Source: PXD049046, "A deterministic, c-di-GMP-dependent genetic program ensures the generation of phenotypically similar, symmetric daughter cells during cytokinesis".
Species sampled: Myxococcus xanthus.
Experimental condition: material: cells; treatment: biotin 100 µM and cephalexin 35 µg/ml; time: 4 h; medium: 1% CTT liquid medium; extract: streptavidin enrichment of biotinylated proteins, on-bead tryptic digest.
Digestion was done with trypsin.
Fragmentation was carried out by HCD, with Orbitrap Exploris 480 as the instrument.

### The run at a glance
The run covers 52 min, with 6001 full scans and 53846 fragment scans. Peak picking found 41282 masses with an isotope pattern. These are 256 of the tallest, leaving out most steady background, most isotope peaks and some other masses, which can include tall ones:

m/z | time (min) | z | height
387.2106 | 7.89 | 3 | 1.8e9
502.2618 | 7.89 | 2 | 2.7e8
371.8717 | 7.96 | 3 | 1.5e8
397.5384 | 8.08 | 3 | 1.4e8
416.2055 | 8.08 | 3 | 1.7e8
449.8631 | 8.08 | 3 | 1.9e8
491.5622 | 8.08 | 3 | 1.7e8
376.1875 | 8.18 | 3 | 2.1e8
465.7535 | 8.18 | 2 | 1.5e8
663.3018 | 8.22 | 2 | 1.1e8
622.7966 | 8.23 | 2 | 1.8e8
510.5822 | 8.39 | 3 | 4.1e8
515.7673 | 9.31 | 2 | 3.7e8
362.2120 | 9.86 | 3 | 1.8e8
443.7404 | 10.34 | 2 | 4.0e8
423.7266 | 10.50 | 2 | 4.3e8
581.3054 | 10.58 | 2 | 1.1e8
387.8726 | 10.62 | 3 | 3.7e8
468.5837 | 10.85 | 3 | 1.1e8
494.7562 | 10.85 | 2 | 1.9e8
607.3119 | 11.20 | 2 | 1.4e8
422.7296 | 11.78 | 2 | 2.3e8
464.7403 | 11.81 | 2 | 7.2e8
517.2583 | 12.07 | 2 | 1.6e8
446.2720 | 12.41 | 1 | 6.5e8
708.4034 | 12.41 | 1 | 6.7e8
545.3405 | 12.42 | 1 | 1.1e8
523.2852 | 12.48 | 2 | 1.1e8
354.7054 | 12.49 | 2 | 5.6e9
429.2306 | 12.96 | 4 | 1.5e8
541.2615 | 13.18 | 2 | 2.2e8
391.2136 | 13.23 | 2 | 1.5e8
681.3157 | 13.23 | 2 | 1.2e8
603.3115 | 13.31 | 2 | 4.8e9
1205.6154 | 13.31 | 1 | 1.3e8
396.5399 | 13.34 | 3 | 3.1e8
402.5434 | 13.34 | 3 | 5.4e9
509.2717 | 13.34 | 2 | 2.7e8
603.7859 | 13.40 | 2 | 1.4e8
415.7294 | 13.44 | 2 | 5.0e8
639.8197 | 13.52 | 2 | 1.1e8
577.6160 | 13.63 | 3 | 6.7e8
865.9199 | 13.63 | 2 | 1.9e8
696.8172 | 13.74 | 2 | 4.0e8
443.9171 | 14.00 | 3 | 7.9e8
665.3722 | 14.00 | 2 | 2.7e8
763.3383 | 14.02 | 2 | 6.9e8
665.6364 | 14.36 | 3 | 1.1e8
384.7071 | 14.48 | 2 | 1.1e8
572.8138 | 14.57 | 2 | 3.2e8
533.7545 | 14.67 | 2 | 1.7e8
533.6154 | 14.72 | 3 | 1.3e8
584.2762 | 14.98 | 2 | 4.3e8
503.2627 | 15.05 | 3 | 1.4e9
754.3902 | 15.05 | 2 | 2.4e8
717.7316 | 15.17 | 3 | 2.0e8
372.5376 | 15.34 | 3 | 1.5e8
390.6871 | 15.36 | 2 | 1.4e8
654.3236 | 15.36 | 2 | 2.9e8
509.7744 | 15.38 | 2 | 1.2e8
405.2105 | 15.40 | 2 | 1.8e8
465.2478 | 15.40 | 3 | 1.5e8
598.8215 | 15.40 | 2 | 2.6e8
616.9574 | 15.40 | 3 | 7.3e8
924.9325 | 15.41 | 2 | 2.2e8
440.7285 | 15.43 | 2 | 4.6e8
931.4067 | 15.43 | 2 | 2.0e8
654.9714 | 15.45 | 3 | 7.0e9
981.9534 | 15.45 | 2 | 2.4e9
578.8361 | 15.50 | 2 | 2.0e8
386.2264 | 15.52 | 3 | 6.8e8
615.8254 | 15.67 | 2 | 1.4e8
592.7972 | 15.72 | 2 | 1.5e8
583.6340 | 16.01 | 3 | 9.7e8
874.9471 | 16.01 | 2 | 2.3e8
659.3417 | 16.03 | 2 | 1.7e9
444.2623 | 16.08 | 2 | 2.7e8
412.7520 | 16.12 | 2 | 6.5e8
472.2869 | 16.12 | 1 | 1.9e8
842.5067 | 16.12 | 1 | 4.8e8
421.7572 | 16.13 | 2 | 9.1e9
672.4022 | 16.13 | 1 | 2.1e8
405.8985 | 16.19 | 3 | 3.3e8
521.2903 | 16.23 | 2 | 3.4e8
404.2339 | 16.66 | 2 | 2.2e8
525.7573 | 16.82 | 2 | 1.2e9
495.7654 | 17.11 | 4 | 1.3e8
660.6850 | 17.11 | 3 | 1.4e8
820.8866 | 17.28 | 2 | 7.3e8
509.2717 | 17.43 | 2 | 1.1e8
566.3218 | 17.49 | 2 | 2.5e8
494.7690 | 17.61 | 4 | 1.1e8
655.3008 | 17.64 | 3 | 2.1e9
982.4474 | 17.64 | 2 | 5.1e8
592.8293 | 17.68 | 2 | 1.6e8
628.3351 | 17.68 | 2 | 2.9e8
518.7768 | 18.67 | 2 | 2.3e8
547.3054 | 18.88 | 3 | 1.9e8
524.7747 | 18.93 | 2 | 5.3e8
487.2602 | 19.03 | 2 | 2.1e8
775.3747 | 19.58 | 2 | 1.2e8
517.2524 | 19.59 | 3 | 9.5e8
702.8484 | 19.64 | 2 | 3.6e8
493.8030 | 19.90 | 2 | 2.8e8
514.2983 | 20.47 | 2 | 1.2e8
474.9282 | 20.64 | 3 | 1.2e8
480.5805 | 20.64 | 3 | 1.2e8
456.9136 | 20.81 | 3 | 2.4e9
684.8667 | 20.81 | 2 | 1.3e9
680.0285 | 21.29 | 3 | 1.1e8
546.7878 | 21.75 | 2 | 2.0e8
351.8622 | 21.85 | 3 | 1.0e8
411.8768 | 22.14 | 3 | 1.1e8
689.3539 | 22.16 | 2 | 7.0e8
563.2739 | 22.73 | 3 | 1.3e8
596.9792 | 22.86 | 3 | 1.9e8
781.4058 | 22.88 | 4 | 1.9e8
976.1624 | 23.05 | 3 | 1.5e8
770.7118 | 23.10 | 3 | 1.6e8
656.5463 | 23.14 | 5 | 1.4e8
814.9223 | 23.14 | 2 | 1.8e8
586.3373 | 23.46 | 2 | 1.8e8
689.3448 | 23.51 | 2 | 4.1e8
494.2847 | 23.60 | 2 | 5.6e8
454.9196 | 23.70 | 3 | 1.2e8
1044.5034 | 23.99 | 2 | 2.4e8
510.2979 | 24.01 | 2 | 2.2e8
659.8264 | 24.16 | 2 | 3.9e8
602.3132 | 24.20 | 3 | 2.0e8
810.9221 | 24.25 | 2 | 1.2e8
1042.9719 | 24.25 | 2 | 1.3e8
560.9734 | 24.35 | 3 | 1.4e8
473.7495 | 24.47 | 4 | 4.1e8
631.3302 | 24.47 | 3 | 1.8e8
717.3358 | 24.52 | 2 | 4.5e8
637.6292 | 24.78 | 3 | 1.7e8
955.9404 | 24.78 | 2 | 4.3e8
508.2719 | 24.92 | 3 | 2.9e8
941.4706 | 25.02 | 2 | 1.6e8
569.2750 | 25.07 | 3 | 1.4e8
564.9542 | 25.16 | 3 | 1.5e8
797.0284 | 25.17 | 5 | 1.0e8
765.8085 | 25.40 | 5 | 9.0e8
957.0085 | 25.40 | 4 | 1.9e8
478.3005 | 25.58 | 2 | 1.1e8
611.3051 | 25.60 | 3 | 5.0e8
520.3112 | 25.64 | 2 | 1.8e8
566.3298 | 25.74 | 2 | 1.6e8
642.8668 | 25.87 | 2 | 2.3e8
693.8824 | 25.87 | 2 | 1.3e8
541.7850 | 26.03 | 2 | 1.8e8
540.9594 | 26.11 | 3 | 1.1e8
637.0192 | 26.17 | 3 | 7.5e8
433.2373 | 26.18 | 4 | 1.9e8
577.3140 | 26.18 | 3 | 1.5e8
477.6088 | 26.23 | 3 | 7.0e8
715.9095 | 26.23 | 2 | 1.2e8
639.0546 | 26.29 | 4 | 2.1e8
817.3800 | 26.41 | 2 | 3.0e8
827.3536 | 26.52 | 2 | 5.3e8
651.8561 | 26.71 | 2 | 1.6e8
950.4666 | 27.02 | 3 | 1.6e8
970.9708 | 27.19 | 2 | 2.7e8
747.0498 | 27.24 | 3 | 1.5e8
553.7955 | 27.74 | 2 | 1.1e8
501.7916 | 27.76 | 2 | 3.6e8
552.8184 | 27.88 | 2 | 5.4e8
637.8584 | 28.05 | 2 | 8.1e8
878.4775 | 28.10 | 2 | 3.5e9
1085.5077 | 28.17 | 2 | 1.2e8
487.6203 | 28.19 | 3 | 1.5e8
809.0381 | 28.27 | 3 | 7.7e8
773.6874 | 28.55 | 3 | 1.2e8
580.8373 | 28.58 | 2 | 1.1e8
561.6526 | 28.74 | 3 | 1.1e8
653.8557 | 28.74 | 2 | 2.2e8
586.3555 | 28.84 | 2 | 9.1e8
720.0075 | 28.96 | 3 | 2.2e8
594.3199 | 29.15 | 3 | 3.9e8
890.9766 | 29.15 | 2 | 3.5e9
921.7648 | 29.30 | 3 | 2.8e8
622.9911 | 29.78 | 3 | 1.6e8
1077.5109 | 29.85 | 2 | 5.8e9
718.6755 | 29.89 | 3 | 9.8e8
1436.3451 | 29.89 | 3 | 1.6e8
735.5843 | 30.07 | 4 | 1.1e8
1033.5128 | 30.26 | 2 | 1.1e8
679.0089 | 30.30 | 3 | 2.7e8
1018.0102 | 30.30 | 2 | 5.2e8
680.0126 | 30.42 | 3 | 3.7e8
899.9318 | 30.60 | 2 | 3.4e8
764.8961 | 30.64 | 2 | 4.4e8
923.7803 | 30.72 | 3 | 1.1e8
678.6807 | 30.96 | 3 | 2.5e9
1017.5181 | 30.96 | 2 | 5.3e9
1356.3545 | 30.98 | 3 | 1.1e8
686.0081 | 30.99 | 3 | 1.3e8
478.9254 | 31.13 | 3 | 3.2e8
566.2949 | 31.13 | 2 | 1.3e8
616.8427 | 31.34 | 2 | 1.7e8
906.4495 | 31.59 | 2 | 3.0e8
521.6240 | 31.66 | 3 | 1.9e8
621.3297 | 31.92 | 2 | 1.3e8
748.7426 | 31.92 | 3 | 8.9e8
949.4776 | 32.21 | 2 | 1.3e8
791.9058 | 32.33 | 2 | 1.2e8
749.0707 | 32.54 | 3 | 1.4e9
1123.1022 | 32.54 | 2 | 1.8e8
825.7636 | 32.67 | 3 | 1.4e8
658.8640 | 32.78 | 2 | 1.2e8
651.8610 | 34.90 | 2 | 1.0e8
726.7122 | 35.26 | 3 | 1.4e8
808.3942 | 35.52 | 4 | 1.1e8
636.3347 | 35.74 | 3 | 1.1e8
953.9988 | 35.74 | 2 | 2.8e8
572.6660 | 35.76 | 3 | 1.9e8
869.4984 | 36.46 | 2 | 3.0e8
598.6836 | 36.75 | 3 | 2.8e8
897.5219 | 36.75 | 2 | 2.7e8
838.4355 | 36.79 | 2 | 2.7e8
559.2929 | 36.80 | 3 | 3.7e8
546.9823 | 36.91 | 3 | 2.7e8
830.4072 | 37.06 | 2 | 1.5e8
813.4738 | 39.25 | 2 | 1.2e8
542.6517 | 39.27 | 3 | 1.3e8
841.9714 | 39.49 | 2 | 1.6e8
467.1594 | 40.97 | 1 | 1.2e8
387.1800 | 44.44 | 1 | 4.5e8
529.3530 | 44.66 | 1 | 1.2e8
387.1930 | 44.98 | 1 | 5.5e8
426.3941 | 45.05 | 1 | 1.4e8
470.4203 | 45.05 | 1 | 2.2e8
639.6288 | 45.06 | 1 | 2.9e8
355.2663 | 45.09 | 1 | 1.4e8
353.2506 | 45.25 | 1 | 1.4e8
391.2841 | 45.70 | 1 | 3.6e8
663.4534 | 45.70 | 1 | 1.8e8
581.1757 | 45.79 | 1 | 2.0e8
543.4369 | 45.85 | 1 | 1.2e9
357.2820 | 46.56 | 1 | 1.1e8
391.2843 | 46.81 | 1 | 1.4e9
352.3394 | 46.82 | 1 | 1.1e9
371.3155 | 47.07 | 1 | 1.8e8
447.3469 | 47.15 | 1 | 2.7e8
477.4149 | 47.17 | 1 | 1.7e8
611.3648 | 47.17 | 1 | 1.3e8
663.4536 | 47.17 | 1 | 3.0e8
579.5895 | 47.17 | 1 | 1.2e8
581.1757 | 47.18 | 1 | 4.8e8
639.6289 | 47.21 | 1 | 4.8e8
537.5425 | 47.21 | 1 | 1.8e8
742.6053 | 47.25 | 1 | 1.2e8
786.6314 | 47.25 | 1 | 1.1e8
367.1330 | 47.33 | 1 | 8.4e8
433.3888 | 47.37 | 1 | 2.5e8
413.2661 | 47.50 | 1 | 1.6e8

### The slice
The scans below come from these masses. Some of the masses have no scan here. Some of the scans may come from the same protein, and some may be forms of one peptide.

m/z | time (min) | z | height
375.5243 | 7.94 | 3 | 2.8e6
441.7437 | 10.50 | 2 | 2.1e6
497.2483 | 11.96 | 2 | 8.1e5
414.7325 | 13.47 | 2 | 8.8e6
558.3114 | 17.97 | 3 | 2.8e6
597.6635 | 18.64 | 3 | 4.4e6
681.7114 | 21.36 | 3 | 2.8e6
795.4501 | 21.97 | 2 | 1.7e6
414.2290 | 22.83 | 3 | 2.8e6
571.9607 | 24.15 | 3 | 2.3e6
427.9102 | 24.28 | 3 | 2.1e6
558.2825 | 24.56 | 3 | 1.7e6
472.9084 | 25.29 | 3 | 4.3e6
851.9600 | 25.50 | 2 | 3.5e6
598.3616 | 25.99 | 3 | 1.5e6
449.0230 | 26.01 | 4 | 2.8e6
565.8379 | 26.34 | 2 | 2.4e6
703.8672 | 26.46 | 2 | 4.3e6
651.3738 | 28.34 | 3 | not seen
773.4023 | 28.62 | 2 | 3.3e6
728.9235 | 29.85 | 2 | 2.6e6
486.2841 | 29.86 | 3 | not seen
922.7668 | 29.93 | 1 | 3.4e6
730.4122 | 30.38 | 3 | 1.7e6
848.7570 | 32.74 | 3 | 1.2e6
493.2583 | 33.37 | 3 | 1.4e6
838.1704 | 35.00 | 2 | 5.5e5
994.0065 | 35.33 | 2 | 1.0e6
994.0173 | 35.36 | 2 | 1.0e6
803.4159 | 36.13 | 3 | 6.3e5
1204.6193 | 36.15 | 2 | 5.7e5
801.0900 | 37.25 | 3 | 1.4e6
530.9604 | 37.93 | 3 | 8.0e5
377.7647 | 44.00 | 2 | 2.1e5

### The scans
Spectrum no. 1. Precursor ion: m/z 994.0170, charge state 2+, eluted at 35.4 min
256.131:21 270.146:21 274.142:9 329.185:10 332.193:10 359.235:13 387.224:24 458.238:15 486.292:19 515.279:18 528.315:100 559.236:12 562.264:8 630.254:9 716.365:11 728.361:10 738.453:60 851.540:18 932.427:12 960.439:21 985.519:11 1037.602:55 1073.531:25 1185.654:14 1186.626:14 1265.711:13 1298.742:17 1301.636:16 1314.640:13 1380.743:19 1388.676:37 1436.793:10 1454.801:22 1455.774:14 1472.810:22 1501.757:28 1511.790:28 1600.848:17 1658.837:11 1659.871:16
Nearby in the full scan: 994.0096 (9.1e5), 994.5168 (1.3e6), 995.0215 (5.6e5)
Candidates, best first: {"SSVIVLSDLLDENQDALR": "99%"}
Labelled peaks: 1388.676 is y(12); 1501.757 is y(13); 1073.531 is y(9); 387.224 is b(4); 960.439 is y(8); 256.131 is b(3)-H2O; 486.292 is b(5); 1600.848 is y(14); 1301.636 is y(11); 1186.626 is y(10); 359.235 is y(3); 716.365 is y(6); 985.519 is p-NH3++; 274.142 is b(3)
Likely also present: GGTLFMDEVGELPLPVQGK [z=2] - 329.185 is b(4); 332.193 is y(3); 528.315 is y(5); 738.453 is y(7); 851.540 is y(8); 1037.602 is y(10); 1265.711 is y(12); 1380.743 is y(13); 1511.790 is y(14)

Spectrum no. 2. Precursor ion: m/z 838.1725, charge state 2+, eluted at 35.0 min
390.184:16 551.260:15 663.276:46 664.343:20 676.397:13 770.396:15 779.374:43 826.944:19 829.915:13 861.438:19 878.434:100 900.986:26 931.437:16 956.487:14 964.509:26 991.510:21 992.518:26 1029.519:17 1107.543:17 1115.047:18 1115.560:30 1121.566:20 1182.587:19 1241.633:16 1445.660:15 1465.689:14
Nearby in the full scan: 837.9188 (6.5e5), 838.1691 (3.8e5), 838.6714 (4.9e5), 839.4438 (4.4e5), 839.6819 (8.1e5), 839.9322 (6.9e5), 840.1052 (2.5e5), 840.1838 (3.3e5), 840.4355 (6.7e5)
Candidates, best first: unknown

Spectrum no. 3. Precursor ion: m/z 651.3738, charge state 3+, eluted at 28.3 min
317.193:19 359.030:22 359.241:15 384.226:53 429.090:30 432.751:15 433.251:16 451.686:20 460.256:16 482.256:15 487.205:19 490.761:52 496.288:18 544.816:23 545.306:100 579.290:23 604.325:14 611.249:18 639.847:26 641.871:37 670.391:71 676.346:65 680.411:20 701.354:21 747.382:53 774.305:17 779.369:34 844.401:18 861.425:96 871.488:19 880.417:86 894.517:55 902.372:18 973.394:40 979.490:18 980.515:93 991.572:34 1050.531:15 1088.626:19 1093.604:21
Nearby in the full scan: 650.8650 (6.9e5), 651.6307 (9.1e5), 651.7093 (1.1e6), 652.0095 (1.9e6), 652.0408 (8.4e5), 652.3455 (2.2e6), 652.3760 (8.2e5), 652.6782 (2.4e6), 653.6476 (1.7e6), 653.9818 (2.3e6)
Candidates, best first: {"LPPPPPAPPPPPQGLPQVR": "90%"}
Labelled peaks: 670.391 is b(7); 894.517 is y(8); 641.871 is y(12)++; 991.572 is y(9); 544.816 is y(10)++; 1088.626 is y(10); 871.488 is y(17)++; 496.288 is y(9)++; 460.256 is internal-PPPPA

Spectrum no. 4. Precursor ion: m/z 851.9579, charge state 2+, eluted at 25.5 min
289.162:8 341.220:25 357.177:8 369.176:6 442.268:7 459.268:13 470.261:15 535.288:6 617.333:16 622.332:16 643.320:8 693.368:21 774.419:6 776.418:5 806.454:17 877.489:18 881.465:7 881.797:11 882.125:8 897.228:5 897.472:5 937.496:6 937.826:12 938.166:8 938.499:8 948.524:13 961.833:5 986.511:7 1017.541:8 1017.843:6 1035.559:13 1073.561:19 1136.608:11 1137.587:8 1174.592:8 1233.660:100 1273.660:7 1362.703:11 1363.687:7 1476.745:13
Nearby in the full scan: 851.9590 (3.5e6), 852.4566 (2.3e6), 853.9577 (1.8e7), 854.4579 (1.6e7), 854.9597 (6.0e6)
Candidates, best first: {"ILNEPTSAALAYGLNR": "99%"}
Labelled peaks: 1233.660 is y(12); 341.220 is b(3); 693.368 is y(6); 877.489 is y(8); 806.454 is y(7); 617.333 is y(12)++; 622.332 is y(5); 470.261 is b(4); 459.268 is y(4); 1476.745 is y(14); 1035.559 is y(10); 948.524 is y(9); 1362.703 is y(13); 1136.608 is y(11); 289.162 is y(2); 1017.541 is y(10)-H2O; 357.177 is internal-LNE; 442.268 is a(4); 897.472 is b(9)

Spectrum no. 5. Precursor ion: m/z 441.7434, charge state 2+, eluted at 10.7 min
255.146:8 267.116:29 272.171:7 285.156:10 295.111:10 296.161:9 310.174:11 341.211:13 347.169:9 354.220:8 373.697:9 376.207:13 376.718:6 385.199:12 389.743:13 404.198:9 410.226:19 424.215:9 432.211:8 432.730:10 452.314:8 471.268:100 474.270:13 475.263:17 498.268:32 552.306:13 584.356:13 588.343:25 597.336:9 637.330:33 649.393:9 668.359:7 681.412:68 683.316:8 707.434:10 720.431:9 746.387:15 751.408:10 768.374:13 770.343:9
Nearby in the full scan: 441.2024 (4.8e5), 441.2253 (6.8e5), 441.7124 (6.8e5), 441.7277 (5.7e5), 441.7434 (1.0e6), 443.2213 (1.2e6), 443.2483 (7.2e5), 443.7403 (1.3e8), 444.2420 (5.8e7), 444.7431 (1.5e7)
Candidates, best first: {"NSPLPAQR": "90%"}
Labelled peaks: 471.268 is y(4); 681.412 is y(6); 584.356 is y(5); 376.207 is y(7)-NH3++; 341.211 is y(6)++; 432.730 is p-H2O++; 751.408 is y(7)-NH3

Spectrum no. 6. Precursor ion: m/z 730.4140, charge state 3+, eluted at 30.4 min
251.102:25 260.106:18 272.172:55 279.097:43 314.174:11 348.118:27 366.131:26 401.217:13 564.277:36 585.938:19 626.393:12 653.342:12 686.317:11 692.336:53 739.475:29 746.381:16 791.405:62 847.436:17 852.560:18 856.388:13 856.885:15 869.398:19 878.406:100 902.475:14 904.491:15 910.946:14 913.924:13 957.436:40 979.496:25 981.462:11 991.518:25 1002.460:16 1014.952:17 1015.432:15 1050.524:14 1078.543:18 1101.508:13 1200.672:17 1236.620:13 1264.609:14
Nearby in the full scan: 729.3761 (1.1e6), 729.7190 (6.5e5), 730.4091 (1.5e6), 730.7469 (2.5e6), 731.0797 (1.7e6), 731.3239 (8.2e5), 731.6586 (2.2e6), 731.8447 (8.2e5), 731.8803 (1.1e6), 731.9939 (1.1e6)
Candidates, best first: {"KVSTPLLLTGTSSLVQYEPR": "99%"}
Labelled peaks: 791.405 is y(6); 272.172 is y(2); 692.336 is y(5); 564.277 is y(4); 739.475 is b(7); 991.518 is y(8); 852.560 is b(8); 1078.543 is y(9); 904.491 is y(7); 1236.620 is y(11); 401.217 is y(3); 626.393 is b(6)

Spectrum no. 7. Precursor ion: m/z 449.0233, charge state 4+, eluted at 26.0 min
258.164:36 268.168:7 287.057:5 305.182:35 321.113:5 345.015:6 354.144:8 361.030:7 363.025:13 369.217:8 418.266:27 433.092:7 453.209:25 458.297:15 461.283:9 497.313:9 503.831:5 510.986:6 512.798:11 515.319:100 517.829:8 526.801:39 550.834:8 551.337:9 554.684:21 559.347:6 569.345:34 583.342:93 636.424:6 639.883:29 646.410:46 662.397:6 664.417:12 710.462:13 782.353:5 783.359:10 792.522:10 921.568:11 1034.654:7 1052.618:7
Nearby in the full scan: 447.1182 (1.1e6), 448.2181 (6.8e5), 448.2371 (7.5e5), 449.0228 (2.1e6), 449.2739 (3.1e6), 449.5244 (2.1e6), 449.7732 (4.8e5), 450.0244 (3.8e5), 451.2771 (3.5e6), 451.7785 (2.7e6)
Candidates, best first: {"MLEKPSRPLLIPLGTK": "50%", "MLEKPSRPLIIPLGTK": "50%"}
Labelled peaks (top candidate): 515.319 is y(5); 583.342 is b(10)++; 646.410 is y(12)++; 526.801 is b(9)++; 258.164 is y(5)++; 305.182 is y(3); 639.883 is b(11)++; 418.266 is y(4); 554.684 is y(15)+++; 710.462 is y(13)++; 664.417 is internal-PSRPLL; 497.313 is y(5)-H2O; 268.168 is internal-PLG

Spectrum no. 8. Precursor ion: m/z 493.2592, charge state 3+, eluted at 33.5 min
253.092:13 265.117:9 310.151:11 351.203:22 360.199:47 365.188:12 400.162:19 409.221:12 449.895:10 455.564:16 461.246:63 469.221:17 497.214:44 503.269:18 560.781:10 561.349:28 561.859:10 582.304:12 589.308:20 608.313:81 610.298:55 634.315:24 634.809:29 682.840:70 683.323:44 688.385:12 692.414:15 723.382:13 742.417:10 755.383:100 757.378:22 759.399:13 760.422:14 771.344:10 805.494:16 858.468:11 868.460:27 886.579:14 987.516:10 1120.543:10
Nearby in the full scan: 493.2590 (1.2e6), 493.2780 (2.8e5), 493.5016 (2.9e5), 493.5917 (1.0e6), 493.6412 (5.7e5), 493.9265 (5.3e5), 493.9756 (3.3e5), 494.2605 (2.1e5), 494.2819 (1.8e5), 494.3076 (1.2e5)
Candidates, best first: {"LPFDHIFFTGGAR": "99%"}
Labelled peaks: 755.383 is y(7); 608.313 is y(6); 682.840 is y(12)++; 461.246 is y(5); 610.298 is b(5); 360.199 is y(4); 497.214 is internal-PFDH; 868.460 is y(8); 634.315 is y(11)++; 400.162 is internal-FDH; 503.269 is y(9)++; 455.564 is y(12)+++; 723.382 is b(6); 253.092 is internal-DH; 582.304 is a(5); 1120.543 is y(10); 987.516 is y(9)-H2O; 560.781 is y(10)++
Likely also present: LAATHVVIIPIFGK [z=3] - 351.203 is y(3); 692.414 is b(7); 805.494 is b(8); 886.579 is y(8)

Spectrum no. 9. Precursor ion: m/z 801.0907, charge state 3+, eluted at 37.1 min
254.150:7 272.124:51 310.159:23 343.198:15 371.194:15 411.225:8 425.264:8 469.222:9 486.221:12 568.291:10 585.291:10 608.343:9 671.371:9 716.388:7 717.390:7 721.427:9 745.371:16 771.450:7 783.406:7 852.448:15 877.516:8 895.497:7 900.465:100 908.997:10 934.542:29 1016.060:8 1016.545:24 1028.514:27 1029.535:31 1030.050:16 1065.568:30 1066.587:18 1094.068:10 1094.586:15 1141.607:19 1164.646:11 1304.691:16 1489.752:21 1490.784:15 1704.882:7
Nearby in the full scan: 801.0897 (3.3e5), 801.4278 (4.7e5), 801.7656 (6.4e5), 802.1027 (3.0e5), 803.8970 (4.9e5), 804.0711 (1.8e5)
Candidates, best first: {"DVGVDVLTLGQYLQPSQYHLR": "99%"}
Labelled peaks: 900.465 is y(7); 272.124 is b(3); 1065.568 is y(18)++; 1028.514 is y(8); 1489.752 is y(12); 1141.607 is y(9); 745.371 is y(12)++; 1304.691 is y(10); 343.198 is a(4); 371.194 is b(4); 852.448 is y(14)++; 486.221 is b(5); 585.291 is b(6); 1094.068 is y(19)++; 908.997 is y(15)++; 425.264 is y(3); 716.388 is y(5)

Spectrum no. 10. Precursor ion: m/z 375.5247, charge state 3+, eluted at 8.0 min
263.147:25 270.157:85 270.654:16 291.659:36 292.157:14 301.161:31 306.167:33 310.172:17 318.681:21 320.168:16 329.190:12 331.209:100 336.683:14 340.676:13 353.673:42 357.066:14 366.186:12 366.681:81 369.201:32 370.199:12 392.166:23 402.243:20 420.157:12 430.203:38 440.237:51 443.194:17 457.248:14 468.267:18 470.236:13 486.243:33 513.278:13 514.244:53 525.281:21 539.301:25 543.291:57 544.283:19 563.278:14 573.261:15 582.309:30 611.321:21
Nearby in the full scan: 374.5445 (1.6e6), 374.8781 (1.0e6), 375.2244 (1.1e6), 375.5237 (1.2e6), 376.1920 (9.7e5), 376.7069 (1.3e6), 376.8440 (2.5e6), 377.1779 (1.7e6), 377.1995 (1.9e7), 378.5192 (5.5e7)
Candidates, best first: {"GRDGGAPGQGPR": "90%"}
Labelled peaks: 514.244 is b(6); 306.167 is y(6)++; 301.161 is a(3); 611.321 is y(6); 443.194 is b(5); 457.248 is y(4); 329.190 is y(3); 370.199 is y(8)++

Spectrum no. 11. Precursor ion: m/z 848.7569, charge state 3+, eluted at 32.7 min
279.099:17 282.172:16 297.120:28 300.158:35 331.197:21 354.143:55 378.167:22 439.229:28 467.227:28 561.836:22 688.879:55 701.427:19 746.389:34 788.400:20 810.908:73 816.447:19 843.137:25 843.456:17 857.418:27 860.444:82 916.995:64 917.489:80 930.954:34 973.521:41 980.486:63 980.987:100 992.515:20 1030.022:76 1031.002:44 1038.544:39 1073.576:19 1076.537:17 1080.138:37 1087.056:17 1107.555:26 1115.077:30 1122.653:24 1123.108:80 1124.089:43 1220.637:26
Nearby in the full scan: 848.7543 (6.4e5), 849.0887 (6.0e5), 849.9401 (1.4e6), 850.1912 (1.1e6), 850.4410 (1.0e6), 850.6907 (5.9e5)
Candidates, best first: no peptide assigned

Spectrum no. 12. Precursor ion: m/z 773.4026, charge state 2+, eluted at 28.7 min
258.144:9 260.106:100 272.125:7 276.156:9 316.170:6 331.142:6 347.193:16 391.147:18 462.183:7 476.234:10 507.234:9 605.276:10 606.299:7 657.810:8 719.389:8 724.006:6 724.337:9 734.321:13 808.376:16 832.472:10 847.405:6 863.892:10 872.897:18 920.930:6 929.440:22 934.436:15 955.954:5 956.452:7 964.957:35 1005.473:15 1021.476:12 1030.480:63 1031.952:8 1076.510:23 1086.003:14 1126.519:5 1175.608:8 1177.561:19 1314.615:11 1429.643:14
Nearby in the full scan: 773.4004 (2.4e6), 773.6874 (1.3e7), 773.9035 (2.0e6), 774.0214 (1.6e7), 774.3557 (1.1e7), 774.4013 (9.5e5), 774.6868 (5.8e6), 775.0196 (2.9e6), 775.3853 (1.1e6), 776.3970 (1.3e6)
Candidates, best first: {"AAEVDDIILVGGMSR": "90%"}
Labelled peaks: 832.472 is y(8); 507.234 is y(5); 1175.608 is y(11); 719.389 is y(7); 272.125 is b(3); 606.299 is y(6)
Likely also present: MQMALESVDHTAASIEEEAEK [z=3] - 260.106 is b(2); 276.156 is y(2); 347.193 is y(3); 391.147 is b(3); 462.183 is b(4); 476.234 is y(4); 605.276 is y(5); 734.321 is y(6); 847.405 is y(7); 934.436 is y(8); 1005.473 is y(9); 1076.510 is y(10); 1177.561 is y(11); 1314.615 is y(12); 1429.643 is y(13)

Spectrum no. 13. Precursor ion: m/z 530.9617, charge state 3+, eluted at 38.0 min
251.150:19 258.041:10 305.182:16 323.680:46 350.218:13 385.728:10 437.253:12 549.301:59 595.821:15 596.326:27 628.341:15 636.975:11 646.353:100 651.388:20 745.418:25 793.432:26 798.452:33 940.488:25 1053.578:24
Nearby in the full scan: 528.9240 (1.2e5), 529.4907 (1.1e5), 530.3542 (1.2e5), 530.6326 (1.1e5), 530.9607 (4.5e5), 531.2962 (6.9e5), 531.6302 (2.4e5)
Candidates, best first: {"TSLVHLFFPPFTGK": "99%"}
Labelled peaks: 646.353 is y(6); 549.301 is y(5); 323.680 is y(6)++; 798.452 is b(7); 793.432 is y(7); 745.418 is y(13)++; 940.488 is y(8); 1053.578 is y(9); 651.388 is b(6); 251.150 is internal-HL; 305.182 is y(3); 595.821 is y(10)++; 628.341 is y(6)-H2O; 350.218 is internal-LVH; 437.253 is internal-SLVH

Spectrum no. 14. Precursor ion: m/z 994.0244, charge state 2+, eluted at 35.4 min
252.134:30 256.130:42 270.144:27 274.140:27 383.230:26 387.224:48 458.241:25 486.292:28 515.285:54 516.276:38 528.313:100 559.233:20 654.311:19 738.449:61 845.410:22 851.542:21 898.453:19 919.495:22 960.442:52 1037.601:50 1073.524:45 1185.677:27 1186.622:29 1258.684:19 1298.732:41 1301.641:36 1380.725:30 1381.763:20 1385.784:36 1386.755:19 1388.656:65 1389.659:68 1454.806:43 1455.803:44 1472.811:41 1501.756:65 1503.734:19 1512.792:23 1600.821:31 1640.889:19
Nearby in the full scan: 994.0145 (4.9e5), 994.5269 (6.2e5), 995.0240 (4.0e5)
Same precursor as scan 1 and at about the same time. The peaks in common include that scan's b(5), y(8), y(9), y(10), y(11), y(12), y(13) and y(14).
Candidates, best first: {"SSVIVLSDLLDENQDALR": "99%"}
Labelled peaks: 1389.659 is y(12) 13C; 1388.656 is y(12); 1501.756 is y(13); 960.442 is y(8); 387.224 is b(4); 1073.524 is y(9); 256.130 is b(3)-H2O; 1301.641 is y(11); 1600.821 is y(14); 1186.622 is y(10); 486.292 is b(5); 274.140 is b(3); 845.410 is y(7)
Likely also present: GGTLFMDEVGELPLPVQGK [z=2] - 528.313 is y(5); 738.449 is y(7); 851.542 is y(8); 1037.601 is y(10)

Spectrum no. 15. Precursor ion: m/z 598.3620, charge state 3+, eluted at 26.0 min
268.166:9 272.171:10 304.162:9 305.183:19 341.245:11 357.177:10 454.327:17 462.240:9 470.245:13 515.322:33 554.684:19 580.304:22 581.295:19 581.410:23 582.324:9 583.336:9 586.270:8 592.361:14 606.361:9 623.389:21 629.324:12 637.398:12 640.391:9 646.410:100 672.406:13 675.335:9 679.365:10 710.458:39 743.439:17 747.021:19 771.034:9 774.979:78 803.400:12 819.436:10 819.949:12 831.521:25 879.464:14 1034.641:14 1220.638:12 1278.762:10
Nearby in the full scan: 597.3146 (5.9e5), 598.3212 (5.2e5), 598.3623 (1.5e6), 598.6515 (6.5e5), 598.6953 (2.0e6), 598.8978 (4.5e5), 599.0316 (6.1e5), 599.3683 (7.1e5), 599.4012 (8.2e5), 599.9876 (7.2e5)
Candidates, best first: {"MLEKPSRPLLIPLGTK": "45%", "MLEKPSRPLIIPLGTK": "45%"}
Labelled peaks (top candidate): 646.410 is y(12)++; 774.979 is y(14)++; 710.458 is y(13)++; 515.322 is y(5); 831.521 is y(15)++; 305.183 is y(3); 554.684 is y(15)+++; 592.361 is p-H2O+++; 637.398 is y(12)-H2O++; 1278.762 is b(11); 268.166 is internal-PLG

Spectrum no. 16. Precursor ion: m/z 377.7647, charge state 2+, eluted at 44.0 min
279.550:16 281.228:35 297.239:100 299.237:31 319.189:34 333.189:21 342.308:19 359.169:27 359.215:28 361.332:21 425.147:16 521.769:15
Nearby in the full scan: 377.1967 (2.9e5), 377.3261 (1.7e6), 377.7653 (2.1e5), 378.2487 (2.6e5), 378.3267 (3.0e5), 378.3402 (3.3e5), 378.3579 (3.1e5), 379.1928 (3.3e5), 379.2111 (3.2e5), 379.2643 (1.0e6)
Candidates, best first: not identified

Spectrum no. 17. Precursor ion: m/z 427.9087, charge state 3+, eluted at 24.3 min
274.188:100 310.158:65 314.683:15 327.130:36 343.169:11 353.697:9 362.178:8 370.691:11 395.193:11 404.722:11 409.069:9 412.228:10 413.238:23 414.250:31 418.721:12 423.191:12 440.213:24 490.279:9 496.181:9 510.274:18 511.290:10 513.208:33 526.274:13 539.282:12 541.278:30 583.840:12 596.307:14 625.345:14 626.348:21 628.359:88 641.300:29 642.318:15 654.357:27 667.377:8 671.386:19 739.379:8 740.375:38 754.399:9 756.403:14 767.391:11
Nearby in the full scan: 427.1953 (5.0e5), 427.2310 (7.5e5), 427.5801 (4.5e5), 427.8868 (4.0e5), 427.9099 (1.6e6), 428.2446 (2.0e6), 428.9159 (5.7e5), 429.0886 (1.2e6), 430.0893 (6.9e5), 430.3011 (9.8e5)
Candidates, best first: unknown

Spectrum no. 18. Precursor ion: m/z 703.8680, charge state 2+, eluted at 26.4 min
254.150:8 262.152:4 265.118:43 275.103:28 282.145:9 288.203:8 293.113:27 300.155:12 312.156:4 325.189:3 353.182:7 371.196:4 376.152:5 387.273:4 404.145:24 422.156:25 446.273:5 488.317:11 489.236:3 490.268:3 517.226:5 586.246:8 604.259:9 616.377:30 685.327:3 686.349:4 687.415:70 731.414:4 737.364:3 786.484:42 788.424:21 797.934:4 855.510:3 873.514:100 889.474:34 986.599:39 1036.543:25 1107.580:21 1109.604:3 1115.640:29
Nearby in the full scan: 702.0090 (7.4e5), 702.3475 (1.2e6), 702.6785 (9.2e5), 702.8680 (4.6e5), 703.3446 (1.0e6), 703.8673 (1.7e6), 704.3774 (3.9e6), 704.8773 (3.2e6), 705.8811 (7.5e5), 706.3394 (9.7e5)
Candidates, best first: {"EGIAFTGDGIALSR": "99%"}
Labelled peaks: 889.474 is y(9); 616.377 is y(6); 1036.543 is y(10); 788.424 is y(8); 1107.580 is y(11); 300.155 is b(3); 282.145 is b(3)-H2O; 353.182 is b(4)-H2O; 446.273 is y(4); 262.152 is y(2); 371.196 is b(4)
Likely also present: EYELSVAQTVLR [z=2] - 288.203 is y(2); 293.113 is b(2); 387.273 is y(3); 422.156 is b(3); 488.317 is y(4); 687.415 is y(6); 786.484 is y(7); 873.514 is y(8); 986.599 is y(9); 1115.640 is y(10)

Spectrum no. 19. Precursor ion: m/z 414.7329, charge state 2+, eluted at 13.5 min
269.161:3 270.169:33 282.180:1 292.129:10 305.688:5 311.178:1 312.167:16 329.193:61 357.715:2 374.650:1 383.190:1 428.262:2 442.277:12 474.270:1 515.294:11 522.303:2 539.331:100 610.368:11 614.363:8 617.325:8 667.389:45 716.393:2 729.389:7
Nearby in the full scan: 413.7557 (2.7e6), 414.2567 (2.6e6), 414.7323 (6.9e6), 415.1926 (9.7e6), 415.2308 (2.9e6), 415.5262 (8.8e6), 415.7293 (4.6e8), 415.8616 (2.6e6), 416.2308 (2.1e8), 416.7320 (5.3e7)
Candidates, best first: {"VDVSVPGR": "99%"}
Labelled peaks: 329.193 is y(3); 312.167 is y(3)-NH3; 515.294 is y(5); 614.363 is y(6); 729.389 is y(7); 428.262 is y(4); 383.190 is b(4)-H2O
Likely also present: YGAPLPGR [z=2] - 292.129 is b(3); 442.277 is y(4); 539.331 is y(5); 610.368 is y(6); 667.389 is y(7)

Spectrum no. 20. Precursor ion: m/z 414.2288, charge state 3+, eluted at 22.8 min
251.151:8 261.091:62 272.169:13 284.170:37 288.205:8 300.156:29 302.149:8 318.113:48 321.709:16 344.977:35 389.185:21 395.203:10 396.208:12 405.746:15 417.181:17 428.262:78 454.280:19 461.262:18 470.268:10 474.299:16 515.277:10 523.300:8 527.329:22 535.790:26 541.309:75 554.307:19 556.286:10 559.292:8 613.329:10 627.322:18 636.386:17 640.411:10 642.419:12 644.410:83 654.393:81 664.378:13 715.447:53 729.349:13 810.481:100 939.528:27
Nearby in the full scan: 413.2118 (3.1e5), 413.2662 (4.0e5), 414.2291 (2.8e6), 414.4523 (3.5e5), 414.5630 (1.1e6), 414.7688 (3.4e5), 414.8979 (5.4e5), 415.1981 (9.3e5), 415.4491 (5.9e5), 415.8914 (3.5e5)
Candidates, best first: {"AVMEGVLSGLHK": "99%"}
Labelled peaks: 810.481 is y(8); 654.393 is y(6); 541.309 is y(5); 261.091 is internal-ME; 318.113 is internal-MEG; 284.170 is y(2); 939.528 is y(9); 535.790 is y(10)++; 454.280 is y(4); 461.262 is y(9)-H2O++; 636.386 is y(6)-H2O; 417.181 is internal-VMEG; 405.746 is y(8)++; 395.203 is internal-SGLH; 470.268 is y(9)++; 302.149 is b(3); 251.151 is internal-LH; 523.300 is y(5)-H2O

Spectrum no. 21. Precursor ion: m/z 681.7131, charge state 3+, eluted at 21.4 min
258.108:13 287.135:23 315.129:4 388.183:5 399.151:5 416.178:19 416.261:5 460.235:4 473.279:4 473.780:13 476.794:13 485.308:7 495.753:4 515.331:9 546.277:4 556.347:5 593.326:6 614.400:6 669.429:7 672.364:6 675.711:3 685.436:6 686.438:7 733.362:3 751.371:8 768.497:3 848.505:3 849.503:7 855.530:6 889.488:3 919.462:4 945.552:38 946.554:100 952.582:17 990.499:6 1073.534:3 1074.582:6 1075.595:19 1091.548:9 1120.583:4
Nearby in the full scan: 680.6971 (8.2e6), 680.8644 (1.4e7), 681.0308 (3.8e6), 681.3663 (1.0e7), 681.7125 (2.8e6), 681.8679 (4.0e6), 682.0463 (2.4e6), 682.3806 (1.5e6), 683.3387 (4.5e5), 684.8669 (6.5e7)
Candidates, best first: {"EAPRAPEPAATPSVLAPAVAK": "90%"}
Labelled peaks: 952.582 is y(10); 476.794 is y(10)++; 1091.548 is b(11); 751.371 is b(7); 669.429 is y(7); 485.308 is y(5); 855.530 is y(9); 990.499 is b(10); 556.347 is y(6); 919.462 is b(9); 495.753 is b(10)++; 460.235 is b(9)++; 546.277 is b(11)++; 768.497 is y(8); 733.362 is b(7)-H2O; 1073.534 is b(11)-H2O; 675.711 is p-H2O+++
Likely also present: TGQEPYAVVQLR [z=2] - 287.135 is b(3); 416.178 is b(4); 416.261 is y(3); 515.331 is y(4); 614.400 is y(5); 685.436 is y(6); 945.552 is y(8)

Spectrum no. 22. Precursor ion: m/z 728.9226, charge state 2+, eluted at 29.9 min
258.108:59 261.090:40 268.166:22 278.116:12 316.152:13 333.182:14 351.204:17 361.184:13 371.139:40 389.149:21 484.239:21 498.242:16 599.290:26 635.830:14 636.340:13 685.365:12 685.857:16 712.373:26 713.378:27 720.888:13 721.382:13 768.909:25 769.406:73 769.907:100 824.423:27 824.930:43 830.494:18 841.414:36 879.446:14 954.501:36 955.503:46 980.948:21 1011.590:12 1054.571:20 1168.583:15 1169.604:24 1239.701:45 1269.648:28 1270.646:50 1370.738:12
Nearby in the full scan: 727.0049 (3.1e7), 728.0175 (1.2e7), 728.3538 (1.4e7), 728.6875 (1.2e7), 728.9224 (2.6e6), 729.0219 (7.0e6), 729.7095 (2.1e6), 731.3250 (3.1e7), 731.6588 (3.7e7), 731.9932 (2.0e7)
Candidates, best first: {"TIDVVRDVLLDAK": "90%"}
Labelled peaks: 1239.701 is b(11); 333.182 is y(3); 316.152 is y(3)-NH3; 1011.590 is b(9)
Likely also present: EQMEQPAVTDVLELTHDAR [z=3] - 258.108 is b(2); 361.184 is y(3); 389.149 is b(3); 498.242 is y(4); 599.290 is y(5); 712.373 is y(6); 841.414 is y(7); 954.501 is y(8); 1269.648 is y(11)

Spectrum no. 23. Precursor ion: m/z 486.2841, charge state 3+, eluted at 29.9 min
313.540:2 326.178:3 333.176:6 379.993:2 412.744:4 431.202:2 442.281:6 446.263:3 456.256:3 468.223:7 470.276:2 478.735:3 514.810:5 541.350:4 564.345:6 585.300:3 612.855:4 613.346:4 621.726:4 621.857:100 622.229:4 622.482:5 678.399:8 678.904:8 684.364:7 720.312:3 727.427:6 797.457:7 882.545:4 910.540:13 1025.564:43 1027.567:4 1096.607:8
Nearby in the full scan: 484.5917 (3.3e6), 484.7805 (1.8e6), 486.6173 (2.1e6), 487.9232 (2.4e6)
Candidates, best first: {"TIDVVRDVLLDAK": "99%"}
Labelled peaks: 621.857 is y(11)++; 678.904 is y(12)++ 13C; 678.399 is y(12)++; 564.345 is y(10)++; 333.176 is y(3); 514.810 is y(9)++; 613.346 is y(11)-NH3++; 612.855 is y(11)-H2O++; 446.263 is y(4); 470.276 is internal-DVVR

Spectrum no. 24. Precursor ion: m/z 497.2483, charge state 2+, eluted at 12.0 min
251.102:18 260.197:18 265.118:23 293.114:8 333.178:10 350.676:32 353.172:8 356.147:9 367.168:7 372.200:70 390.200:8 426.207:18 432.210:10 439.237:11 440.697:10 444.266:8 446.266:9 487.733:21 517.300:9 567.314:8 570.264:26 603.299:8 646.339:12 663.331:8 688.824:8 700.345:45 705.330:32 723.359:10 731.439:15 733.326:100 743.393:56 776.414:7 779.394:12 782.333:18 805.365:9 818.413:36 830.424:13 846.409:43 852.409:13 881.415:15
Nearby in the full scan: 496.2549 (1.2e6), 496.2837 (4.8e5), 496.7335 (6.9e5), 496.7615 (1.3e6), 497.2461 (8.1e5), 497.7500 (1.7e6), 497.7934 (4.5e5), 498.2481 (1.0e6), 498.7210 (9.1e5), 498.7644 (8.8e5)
Candidates, best first: {"YSPEELQK": "98%"}
Labelled peaks: 372.200 is y(6)++; 743.393 is y(6); 251.102 is b(2); 830.424 is y(7); 646.339 is y(5); 517.300 is y(4); 356.147 is internal-PEE

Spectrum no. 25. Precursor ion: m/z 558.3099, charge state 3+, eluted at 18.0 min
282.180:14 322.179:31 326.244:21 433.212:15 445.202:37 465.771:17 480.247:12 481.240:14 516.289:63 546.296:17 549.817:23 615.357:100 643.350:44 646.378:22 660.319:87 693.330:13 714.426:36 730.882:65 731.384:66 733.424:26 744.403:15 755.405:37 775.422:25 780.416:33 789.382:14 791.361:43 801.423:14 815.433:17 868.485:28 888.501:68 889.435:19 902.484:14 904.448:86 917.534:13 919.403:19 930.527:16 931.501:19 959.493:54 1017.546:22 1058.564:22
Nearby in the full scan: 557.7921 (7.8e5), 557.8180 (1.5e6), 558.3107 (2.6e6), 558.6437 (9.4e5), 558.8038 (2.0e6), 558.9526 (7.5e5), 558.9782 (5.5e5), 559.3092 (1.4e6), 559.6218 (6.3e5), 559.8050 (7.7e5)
Candidates, best first: {"LVGRPYDSAVVNQVR": "90%"}
Labelled peaks: 615.357 is y(5); 731.384 is y(13)++ 13C; 730.882 is y(13)++; 516.289 is y(4); 959.493 is b(9); 714.426 is y(6); 780.416 is y(14)++; 1058.564 is b(10); 931.501 is a(9); 801.423 is b(7); 480.247 is b(9)++

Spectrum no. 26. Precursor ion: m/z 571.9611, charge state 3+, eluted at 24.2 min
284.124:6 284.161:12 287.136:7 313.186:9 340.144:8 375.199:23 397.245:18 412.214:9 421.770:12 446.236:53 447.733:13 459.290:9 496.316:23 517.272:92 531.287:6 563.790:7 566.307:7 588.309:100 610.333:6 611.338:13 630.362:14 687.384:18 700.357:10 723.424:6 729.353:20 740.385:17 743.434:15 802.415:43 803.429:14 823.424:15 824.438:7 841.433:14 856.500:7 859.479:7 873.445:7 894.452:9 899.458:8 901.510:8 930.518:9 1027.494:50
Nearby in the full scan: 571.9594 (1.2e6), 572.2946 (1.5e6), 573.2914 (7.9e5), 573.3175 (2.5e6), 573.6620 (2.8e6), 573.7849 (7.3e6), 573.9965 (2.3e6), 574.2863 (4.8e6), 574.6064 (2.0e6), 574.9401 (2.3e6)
Candidates, best first: {"SPVIVDETADVAAAAER": "98%"}
Labelled peaks: 588.309 is y(6); 517.272 is y(5); 446.236 is y(4); 1027.494 is b(10); 802.415 is y(8); 375.199 is y(3); 496.316 is b(5); 397.245 is b(4); 687.384 is y(7); 740.385 is b(7); 823.424 is b(8)-H2O; 841.433 is b(8); 611.338 is b(6); 284.161 is b(3); 894.452 is b(9)-H2O; 313.186 is internal-VAAA; 873.445 is y(9); 287.136 is y(2)-NH3

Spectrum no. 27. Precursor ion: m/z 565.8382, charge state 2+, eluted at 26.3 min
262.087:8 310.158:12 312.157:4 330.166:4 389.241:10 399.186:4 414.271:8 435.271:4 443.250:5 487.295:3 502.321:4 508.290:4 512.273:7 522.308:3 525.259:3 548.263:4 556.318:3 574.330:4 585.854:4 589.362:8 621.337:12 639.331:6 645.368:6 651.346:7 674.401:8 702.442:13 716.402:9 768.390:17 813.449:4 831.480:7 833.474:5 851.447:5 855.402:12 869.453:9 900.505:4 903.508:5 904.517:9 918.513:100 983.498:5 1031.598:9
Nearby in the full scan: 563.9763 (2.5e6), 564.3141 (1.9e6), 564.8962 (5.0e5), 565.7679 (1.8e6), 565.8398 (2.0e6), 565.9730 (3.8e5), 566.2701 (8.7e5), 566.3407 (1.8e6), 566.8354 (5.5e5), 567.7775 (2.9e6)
Candidates, best first: {"VISELSILEK": "99%"}
Labelled peaks: 918.513 is y(8); 702.442 is y(6); 389.241 is y(3); 1031.598 is y(9); 589.362 is y(5); 831.480 is y(7); 443.250 is internal-ISEL; 900.505 is y(8)-H2O; 312.157 is internal-ISE-H2O; 502.321 is y(4); 330.166 is internal-ISE
Likely also present: M[Oxidation]NTFGELFR [z=2] - 262.087 is b(2); 435.271 is y(3); 621.337 is y(5); 869.453 is y(7); 983.498 is y(8)

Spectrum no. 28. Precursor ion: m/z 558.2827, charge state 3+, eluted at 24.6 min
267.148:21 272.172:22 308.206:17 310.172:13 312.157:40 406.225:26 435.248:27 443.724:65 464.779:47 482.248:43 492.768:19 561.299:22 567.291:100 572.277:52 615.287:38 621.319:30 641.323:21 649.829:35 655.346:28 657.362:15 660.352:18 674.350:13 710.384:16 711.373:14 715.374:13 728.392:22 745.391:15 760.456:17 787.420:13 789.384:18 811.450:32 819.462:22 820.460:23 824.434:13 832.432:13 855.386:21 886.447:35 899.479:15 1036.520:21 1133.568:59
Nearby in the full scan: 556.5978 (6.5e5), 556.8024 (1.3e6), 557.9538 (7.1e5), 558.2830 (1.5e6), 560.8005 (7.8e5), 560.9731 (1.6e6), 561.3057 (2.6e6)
Candidates, best first: {"DLPDVPGFSAQHVYK": "90%"}
Labelled peaks: 567.291 is y(10)++; 1133.568 is y(10); 312.157 is internal-PDV; 1036.520 is y(9); 745.391 is y(6); 832.432 is y(7); 310.172 is y(2); 674.350 is y(5)

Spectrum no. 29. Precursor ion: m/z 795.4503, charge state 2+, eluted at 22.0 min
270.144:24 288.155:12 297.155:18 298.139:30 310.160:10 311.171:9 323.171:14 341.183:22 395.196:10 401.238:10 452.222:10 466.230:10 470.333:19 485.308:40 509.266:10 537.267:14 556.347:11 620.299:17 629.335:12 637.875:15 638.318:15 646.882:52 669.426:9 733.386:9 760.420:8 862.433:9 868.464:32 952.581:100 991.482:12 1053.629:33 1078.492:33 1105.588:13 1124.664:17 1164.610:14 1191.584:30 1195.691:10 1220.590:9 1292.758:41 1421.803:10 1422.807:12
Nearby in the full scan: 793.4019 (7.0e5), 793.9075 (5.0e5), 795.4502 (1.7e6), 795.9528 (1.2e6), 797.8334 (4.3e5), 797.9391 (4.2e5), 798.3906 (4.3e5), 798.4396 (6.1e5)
Compared with scan 21, this peptide measures about 453.23 Da lighter. Shared peaks include that scan's y(5), y(6), y(7) and y(10). Moved by the same mass: that scan's b(7) to 298.139 (b(3) here), b(9) to 466.230 (b(5) here), b(10) to 537.267 (b(6) here), b(11) to 638.318 (b(7) here).
Candidates, best first: {"APEPAATPSVLAPAVAK": "99%"}
Labelled peaks: 952.581 is y(10); 646.882 is y(14)++; 1292.758 is y(14); 485.308 is y(5); 1053.629 is y(11); 298.139 is b(3); 270.144 is a(3); 341.183 is internal-PAAT; 1124.664 is y(12); 620.299 is b(7)-H2O; 638.318 is b(7); 637.875 is y(14)-H2O++; 537.267 is b(6); 1105.588 is b(12); 1422.807 is y(15) 13C; 556.347 is y(6); 1421.803 is y(15); 395.196 is b(4); 1195.691 is y(13); 466.230 is b(5); 669.426 is y(7)

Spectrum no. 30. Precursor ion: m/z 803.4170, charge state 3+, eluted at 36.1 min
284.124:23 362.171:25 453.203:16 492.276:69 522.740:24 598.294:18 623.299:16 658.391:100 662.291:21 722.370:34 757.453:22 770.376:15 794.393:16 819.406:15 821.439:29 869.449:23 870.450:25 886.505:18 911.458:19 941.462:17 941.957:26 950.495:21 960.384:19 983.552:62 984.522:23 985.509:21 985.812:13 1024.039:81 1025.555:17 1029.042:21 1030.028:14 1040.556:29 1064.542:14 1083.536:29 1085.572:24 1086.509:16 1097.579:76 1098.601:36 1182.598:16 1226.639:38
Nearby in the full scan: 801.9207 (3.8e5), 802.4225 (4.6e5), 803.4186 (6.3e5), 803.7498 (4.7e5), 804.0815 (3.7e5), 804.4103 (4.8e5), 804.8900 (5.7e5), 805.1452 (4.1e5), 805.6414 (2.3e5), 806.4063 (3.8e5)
Candidates, best first: {"DVFPPEEVAVVEGGPEVGEALLR": "90%"}
Labelled peaks: 658.391 is y(6); 1024.039 is y(20)++; 1097.579 is y(11); 492.276 is y(9)++; 983.552 is y(9); 1226.639 is y(12); 1083.536 is b(10); 1040.556 is y(10); 362.171 is b(3); 284.124 is internal-GPE; 757.453 is y(7); 886.505 is y(8); 1182.598 is b(11); 623.299 is internal-PPEEVA

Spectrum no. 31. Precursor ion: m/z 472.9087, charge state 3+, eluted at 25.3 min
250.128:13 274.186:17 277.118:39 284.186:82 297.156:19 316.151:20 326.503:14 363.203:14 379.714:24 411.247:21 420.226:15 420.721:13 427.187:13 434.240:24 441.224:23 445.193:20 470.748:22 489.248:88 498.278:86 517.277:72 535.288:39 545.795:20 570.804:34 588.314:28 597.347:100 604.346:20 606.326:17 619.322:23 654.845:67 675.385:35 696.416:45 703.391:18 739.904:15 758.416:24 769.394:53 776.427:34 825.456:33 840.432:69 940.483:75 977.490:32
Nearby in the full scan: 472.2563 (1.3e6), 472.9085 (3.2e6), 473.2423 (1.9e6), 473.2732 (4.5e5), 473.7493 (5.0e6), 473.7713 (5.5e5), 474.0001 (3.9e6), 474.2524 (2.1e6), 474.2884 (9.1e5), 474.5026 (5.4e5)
Candidates, best first: {"FESLDEVVSHVR": "99%"}
Labelled peaks: 597.347 is y(5); 498.278 is y(4); 940.483 is y(8); 696.416 is y(6); 277.118 is b(2); 570.804 is y(10)++; 825.456 is y(7); 470.748 is y(8)++; 411.247 is y(3); 316.151 is internal-SLD; 445.193 is internal-ESLD; 274.186 is y(2)
Likely also present: LQGDGLAFIHAGGTLHER [z=4] - 441.224 is y(3); 769.394 is y(7); 840.432 is y(8); 977.490 is y(9)

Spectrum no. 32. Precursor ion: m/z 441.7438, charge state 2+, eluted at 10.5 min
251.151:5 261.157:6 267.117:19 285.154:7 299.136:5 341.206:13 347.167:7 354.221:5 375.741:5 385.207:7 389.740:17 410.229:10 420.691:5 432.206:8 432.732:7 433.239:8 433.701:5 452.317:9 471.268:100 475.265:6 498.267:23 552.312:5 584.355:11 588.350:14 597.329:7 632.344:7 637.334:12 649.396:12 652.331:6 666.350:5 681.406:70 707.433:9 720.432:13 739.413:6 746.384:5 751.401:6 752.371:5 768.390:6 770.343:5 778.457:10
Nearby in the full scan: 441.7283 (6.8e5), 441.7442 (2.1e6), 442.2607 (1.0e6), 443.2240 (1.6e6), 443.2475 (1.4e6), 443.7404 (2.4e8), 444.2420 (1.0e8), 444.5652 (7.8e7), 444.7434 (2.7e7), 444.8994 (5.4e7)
Same precursor as scan 5 and at about the same time. Shared peaks include that scan's y(4), y(5), y(6) and y(6)++.
Candidates, best first: {"NSPLPAQR": "90%"}
Labelled peaks: 471.268 is y(4); 681.406 is y(6); 341.206 is y(6)++; 584.355 is y(5); 299.136 is b(3)

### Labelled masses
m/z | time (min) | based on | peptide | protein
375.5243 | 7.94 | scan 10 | GRDGGAPGQGPR | DEAD/DEAH box helicase (A0A7Y4IGP1)
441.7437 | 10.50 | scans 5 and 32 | NSPLPAQR | DnaK family protein (Q1CY00)
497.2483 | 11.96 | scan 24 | YSPEELQK | DnaK family protein (Q1CY00)
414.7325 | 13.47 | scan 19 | VDVSVPGR | redA
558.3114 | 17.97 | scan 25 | LVGRPYDSAVVNQVR | DnaK family protein (Q1CY00)
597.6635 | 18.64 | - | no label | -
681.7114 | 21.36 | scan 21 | EAPRAPEPAATPSVLAPAVAK | DnaK family protein (Q1CY00)
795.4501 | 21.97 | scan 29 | APEPAATPSVLAPAVAK | DnaK family protein (Q1CY00)
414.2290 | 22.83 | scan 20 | AVMEGVLSGLHK | DUF58 domain-containing protein (A0A7Y4IGA4)
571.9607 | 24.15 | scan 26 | SPVIVDETADVAAAAER | Aldehyde dehydrogenase (Q1DEN0)
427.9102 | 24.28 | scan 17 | no label | -
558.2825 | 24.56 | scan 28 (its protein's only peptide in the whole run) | DLPDVPGFSAQHVYK | Uncharacterized protein (Q1DG29) (rests on one peptide)
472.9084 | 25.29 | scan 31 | FESLDEVVSHVR | Aldehyde dehydrogenase (Q1DEN0)
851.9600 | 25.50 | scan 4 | ILNEPTSAALAYGLNR | DnaK family protein (Q1CY00)
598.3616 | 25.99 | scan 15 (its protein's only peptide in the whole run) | MLEKPSRPLLIPLGTK (I or L uncertain) | DUF4178 domain-containing protein (A0A7Y4IHT2) (rests on one peptide)
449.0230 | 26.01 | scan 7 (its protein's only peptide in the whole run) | MLEKPSRPLLIPLGTK (I or L uncertain) | DUF4178 domain-containing protein (A0A7Y4IHT2) (rests on one peptide)
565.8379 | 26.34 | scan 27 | VISELSILEK | DEAD/DEAH box helicase (A0A7Y4IGP1)
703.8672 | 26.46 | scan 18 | EGIAFTGDGIALSR | DnaK family protein (Q1CY00)
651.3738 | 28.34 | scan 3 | LPPPPPAPPPPPQGLPQVR | DnaK family protein (Q1CY00)
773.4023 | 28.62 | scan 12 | AAEVDDIILVGGMSR | DnaK family protein (Q1CY00)
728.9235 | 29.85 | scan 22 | TIDVVRDVLLDAK | DnaK family protein (Q1CY00)
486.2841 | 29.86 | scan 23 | TIDVVRDVLLDAK | DnaK family protein (Q1CY00)
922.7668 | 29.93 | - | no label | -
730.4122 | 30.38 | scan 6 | KVSTPLLLTGTSSLVQYEPR | Aldehyde dehydrogenase (Q1DEN0)
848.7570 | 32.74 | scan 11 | no label | -
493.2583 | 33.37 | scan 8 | LPFDHIFFTGGAR | Aldehyde dehydrogenase (Q1DEN0)
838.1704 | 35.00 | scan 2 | no label | -
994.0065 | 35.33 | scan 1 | SSVIVLSDLLDENQDALR | DUF58 domain-containing protein (A0A7Y4IGA4)
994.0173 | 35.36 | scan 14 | SSVIVLSDLLDENQDALR | DUF58 domain-containing protein (A0A7Y4IGA4)
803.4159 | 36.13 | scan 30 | DVFPPEEVAVVEGGPEVGEALLR | Aldehyde dehydrogenase (Q1DEN0)
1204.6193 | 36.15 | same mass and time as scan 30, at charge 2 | DVFPPEEVAVVEGGPEVGEALLR | Aldehyde dehydrogenase (Q1DEN0)
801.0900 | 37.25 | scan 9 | DVGVDVLTLGQYLQPSQYHLR | lipA
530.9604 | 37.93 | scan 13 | TSLVHLFFPPFTGK | Aldehyde dehydrogenase (Q1DEN0)
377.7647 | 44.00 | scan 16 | no label | -

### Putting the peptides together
- Scans 1, 14 and 20: 2 peptides of DUF58 domain-containing protein (HNV28_07060, A0A7Y4IGA4). These scans cover residues 20-31 and 176-193 of its 292 residues.
- Scans 3, 4, 5, 12, 18, 21, 22, 23, 24, 25, 29 and 32: 10 peptides of DnaK family protein (MXAN_6605, Q1CY00). These scans cover residues 534-552, 554-574, 673-687, 769-784, 844-857, 913-925, 928-942, 1011-1018 and 1101-1108 of its 1146 residues.
- Scans 6, 8, 13, 26, 30 and 31: 6 peptides of Aldehyde dehydrogenase (MXAN_0625, Q1DEN0). These scans cover residues 97-116, 167-202, 226-242, 364-375 and 453-466 of its 479 residues.
- Scans 10 and 27: 2 peptides of DEAD/DEAH box helicase (HNV28_11355, A0A7Y4IGP1). These scans cover residues 16-27 and 69-78 of its 623 residues.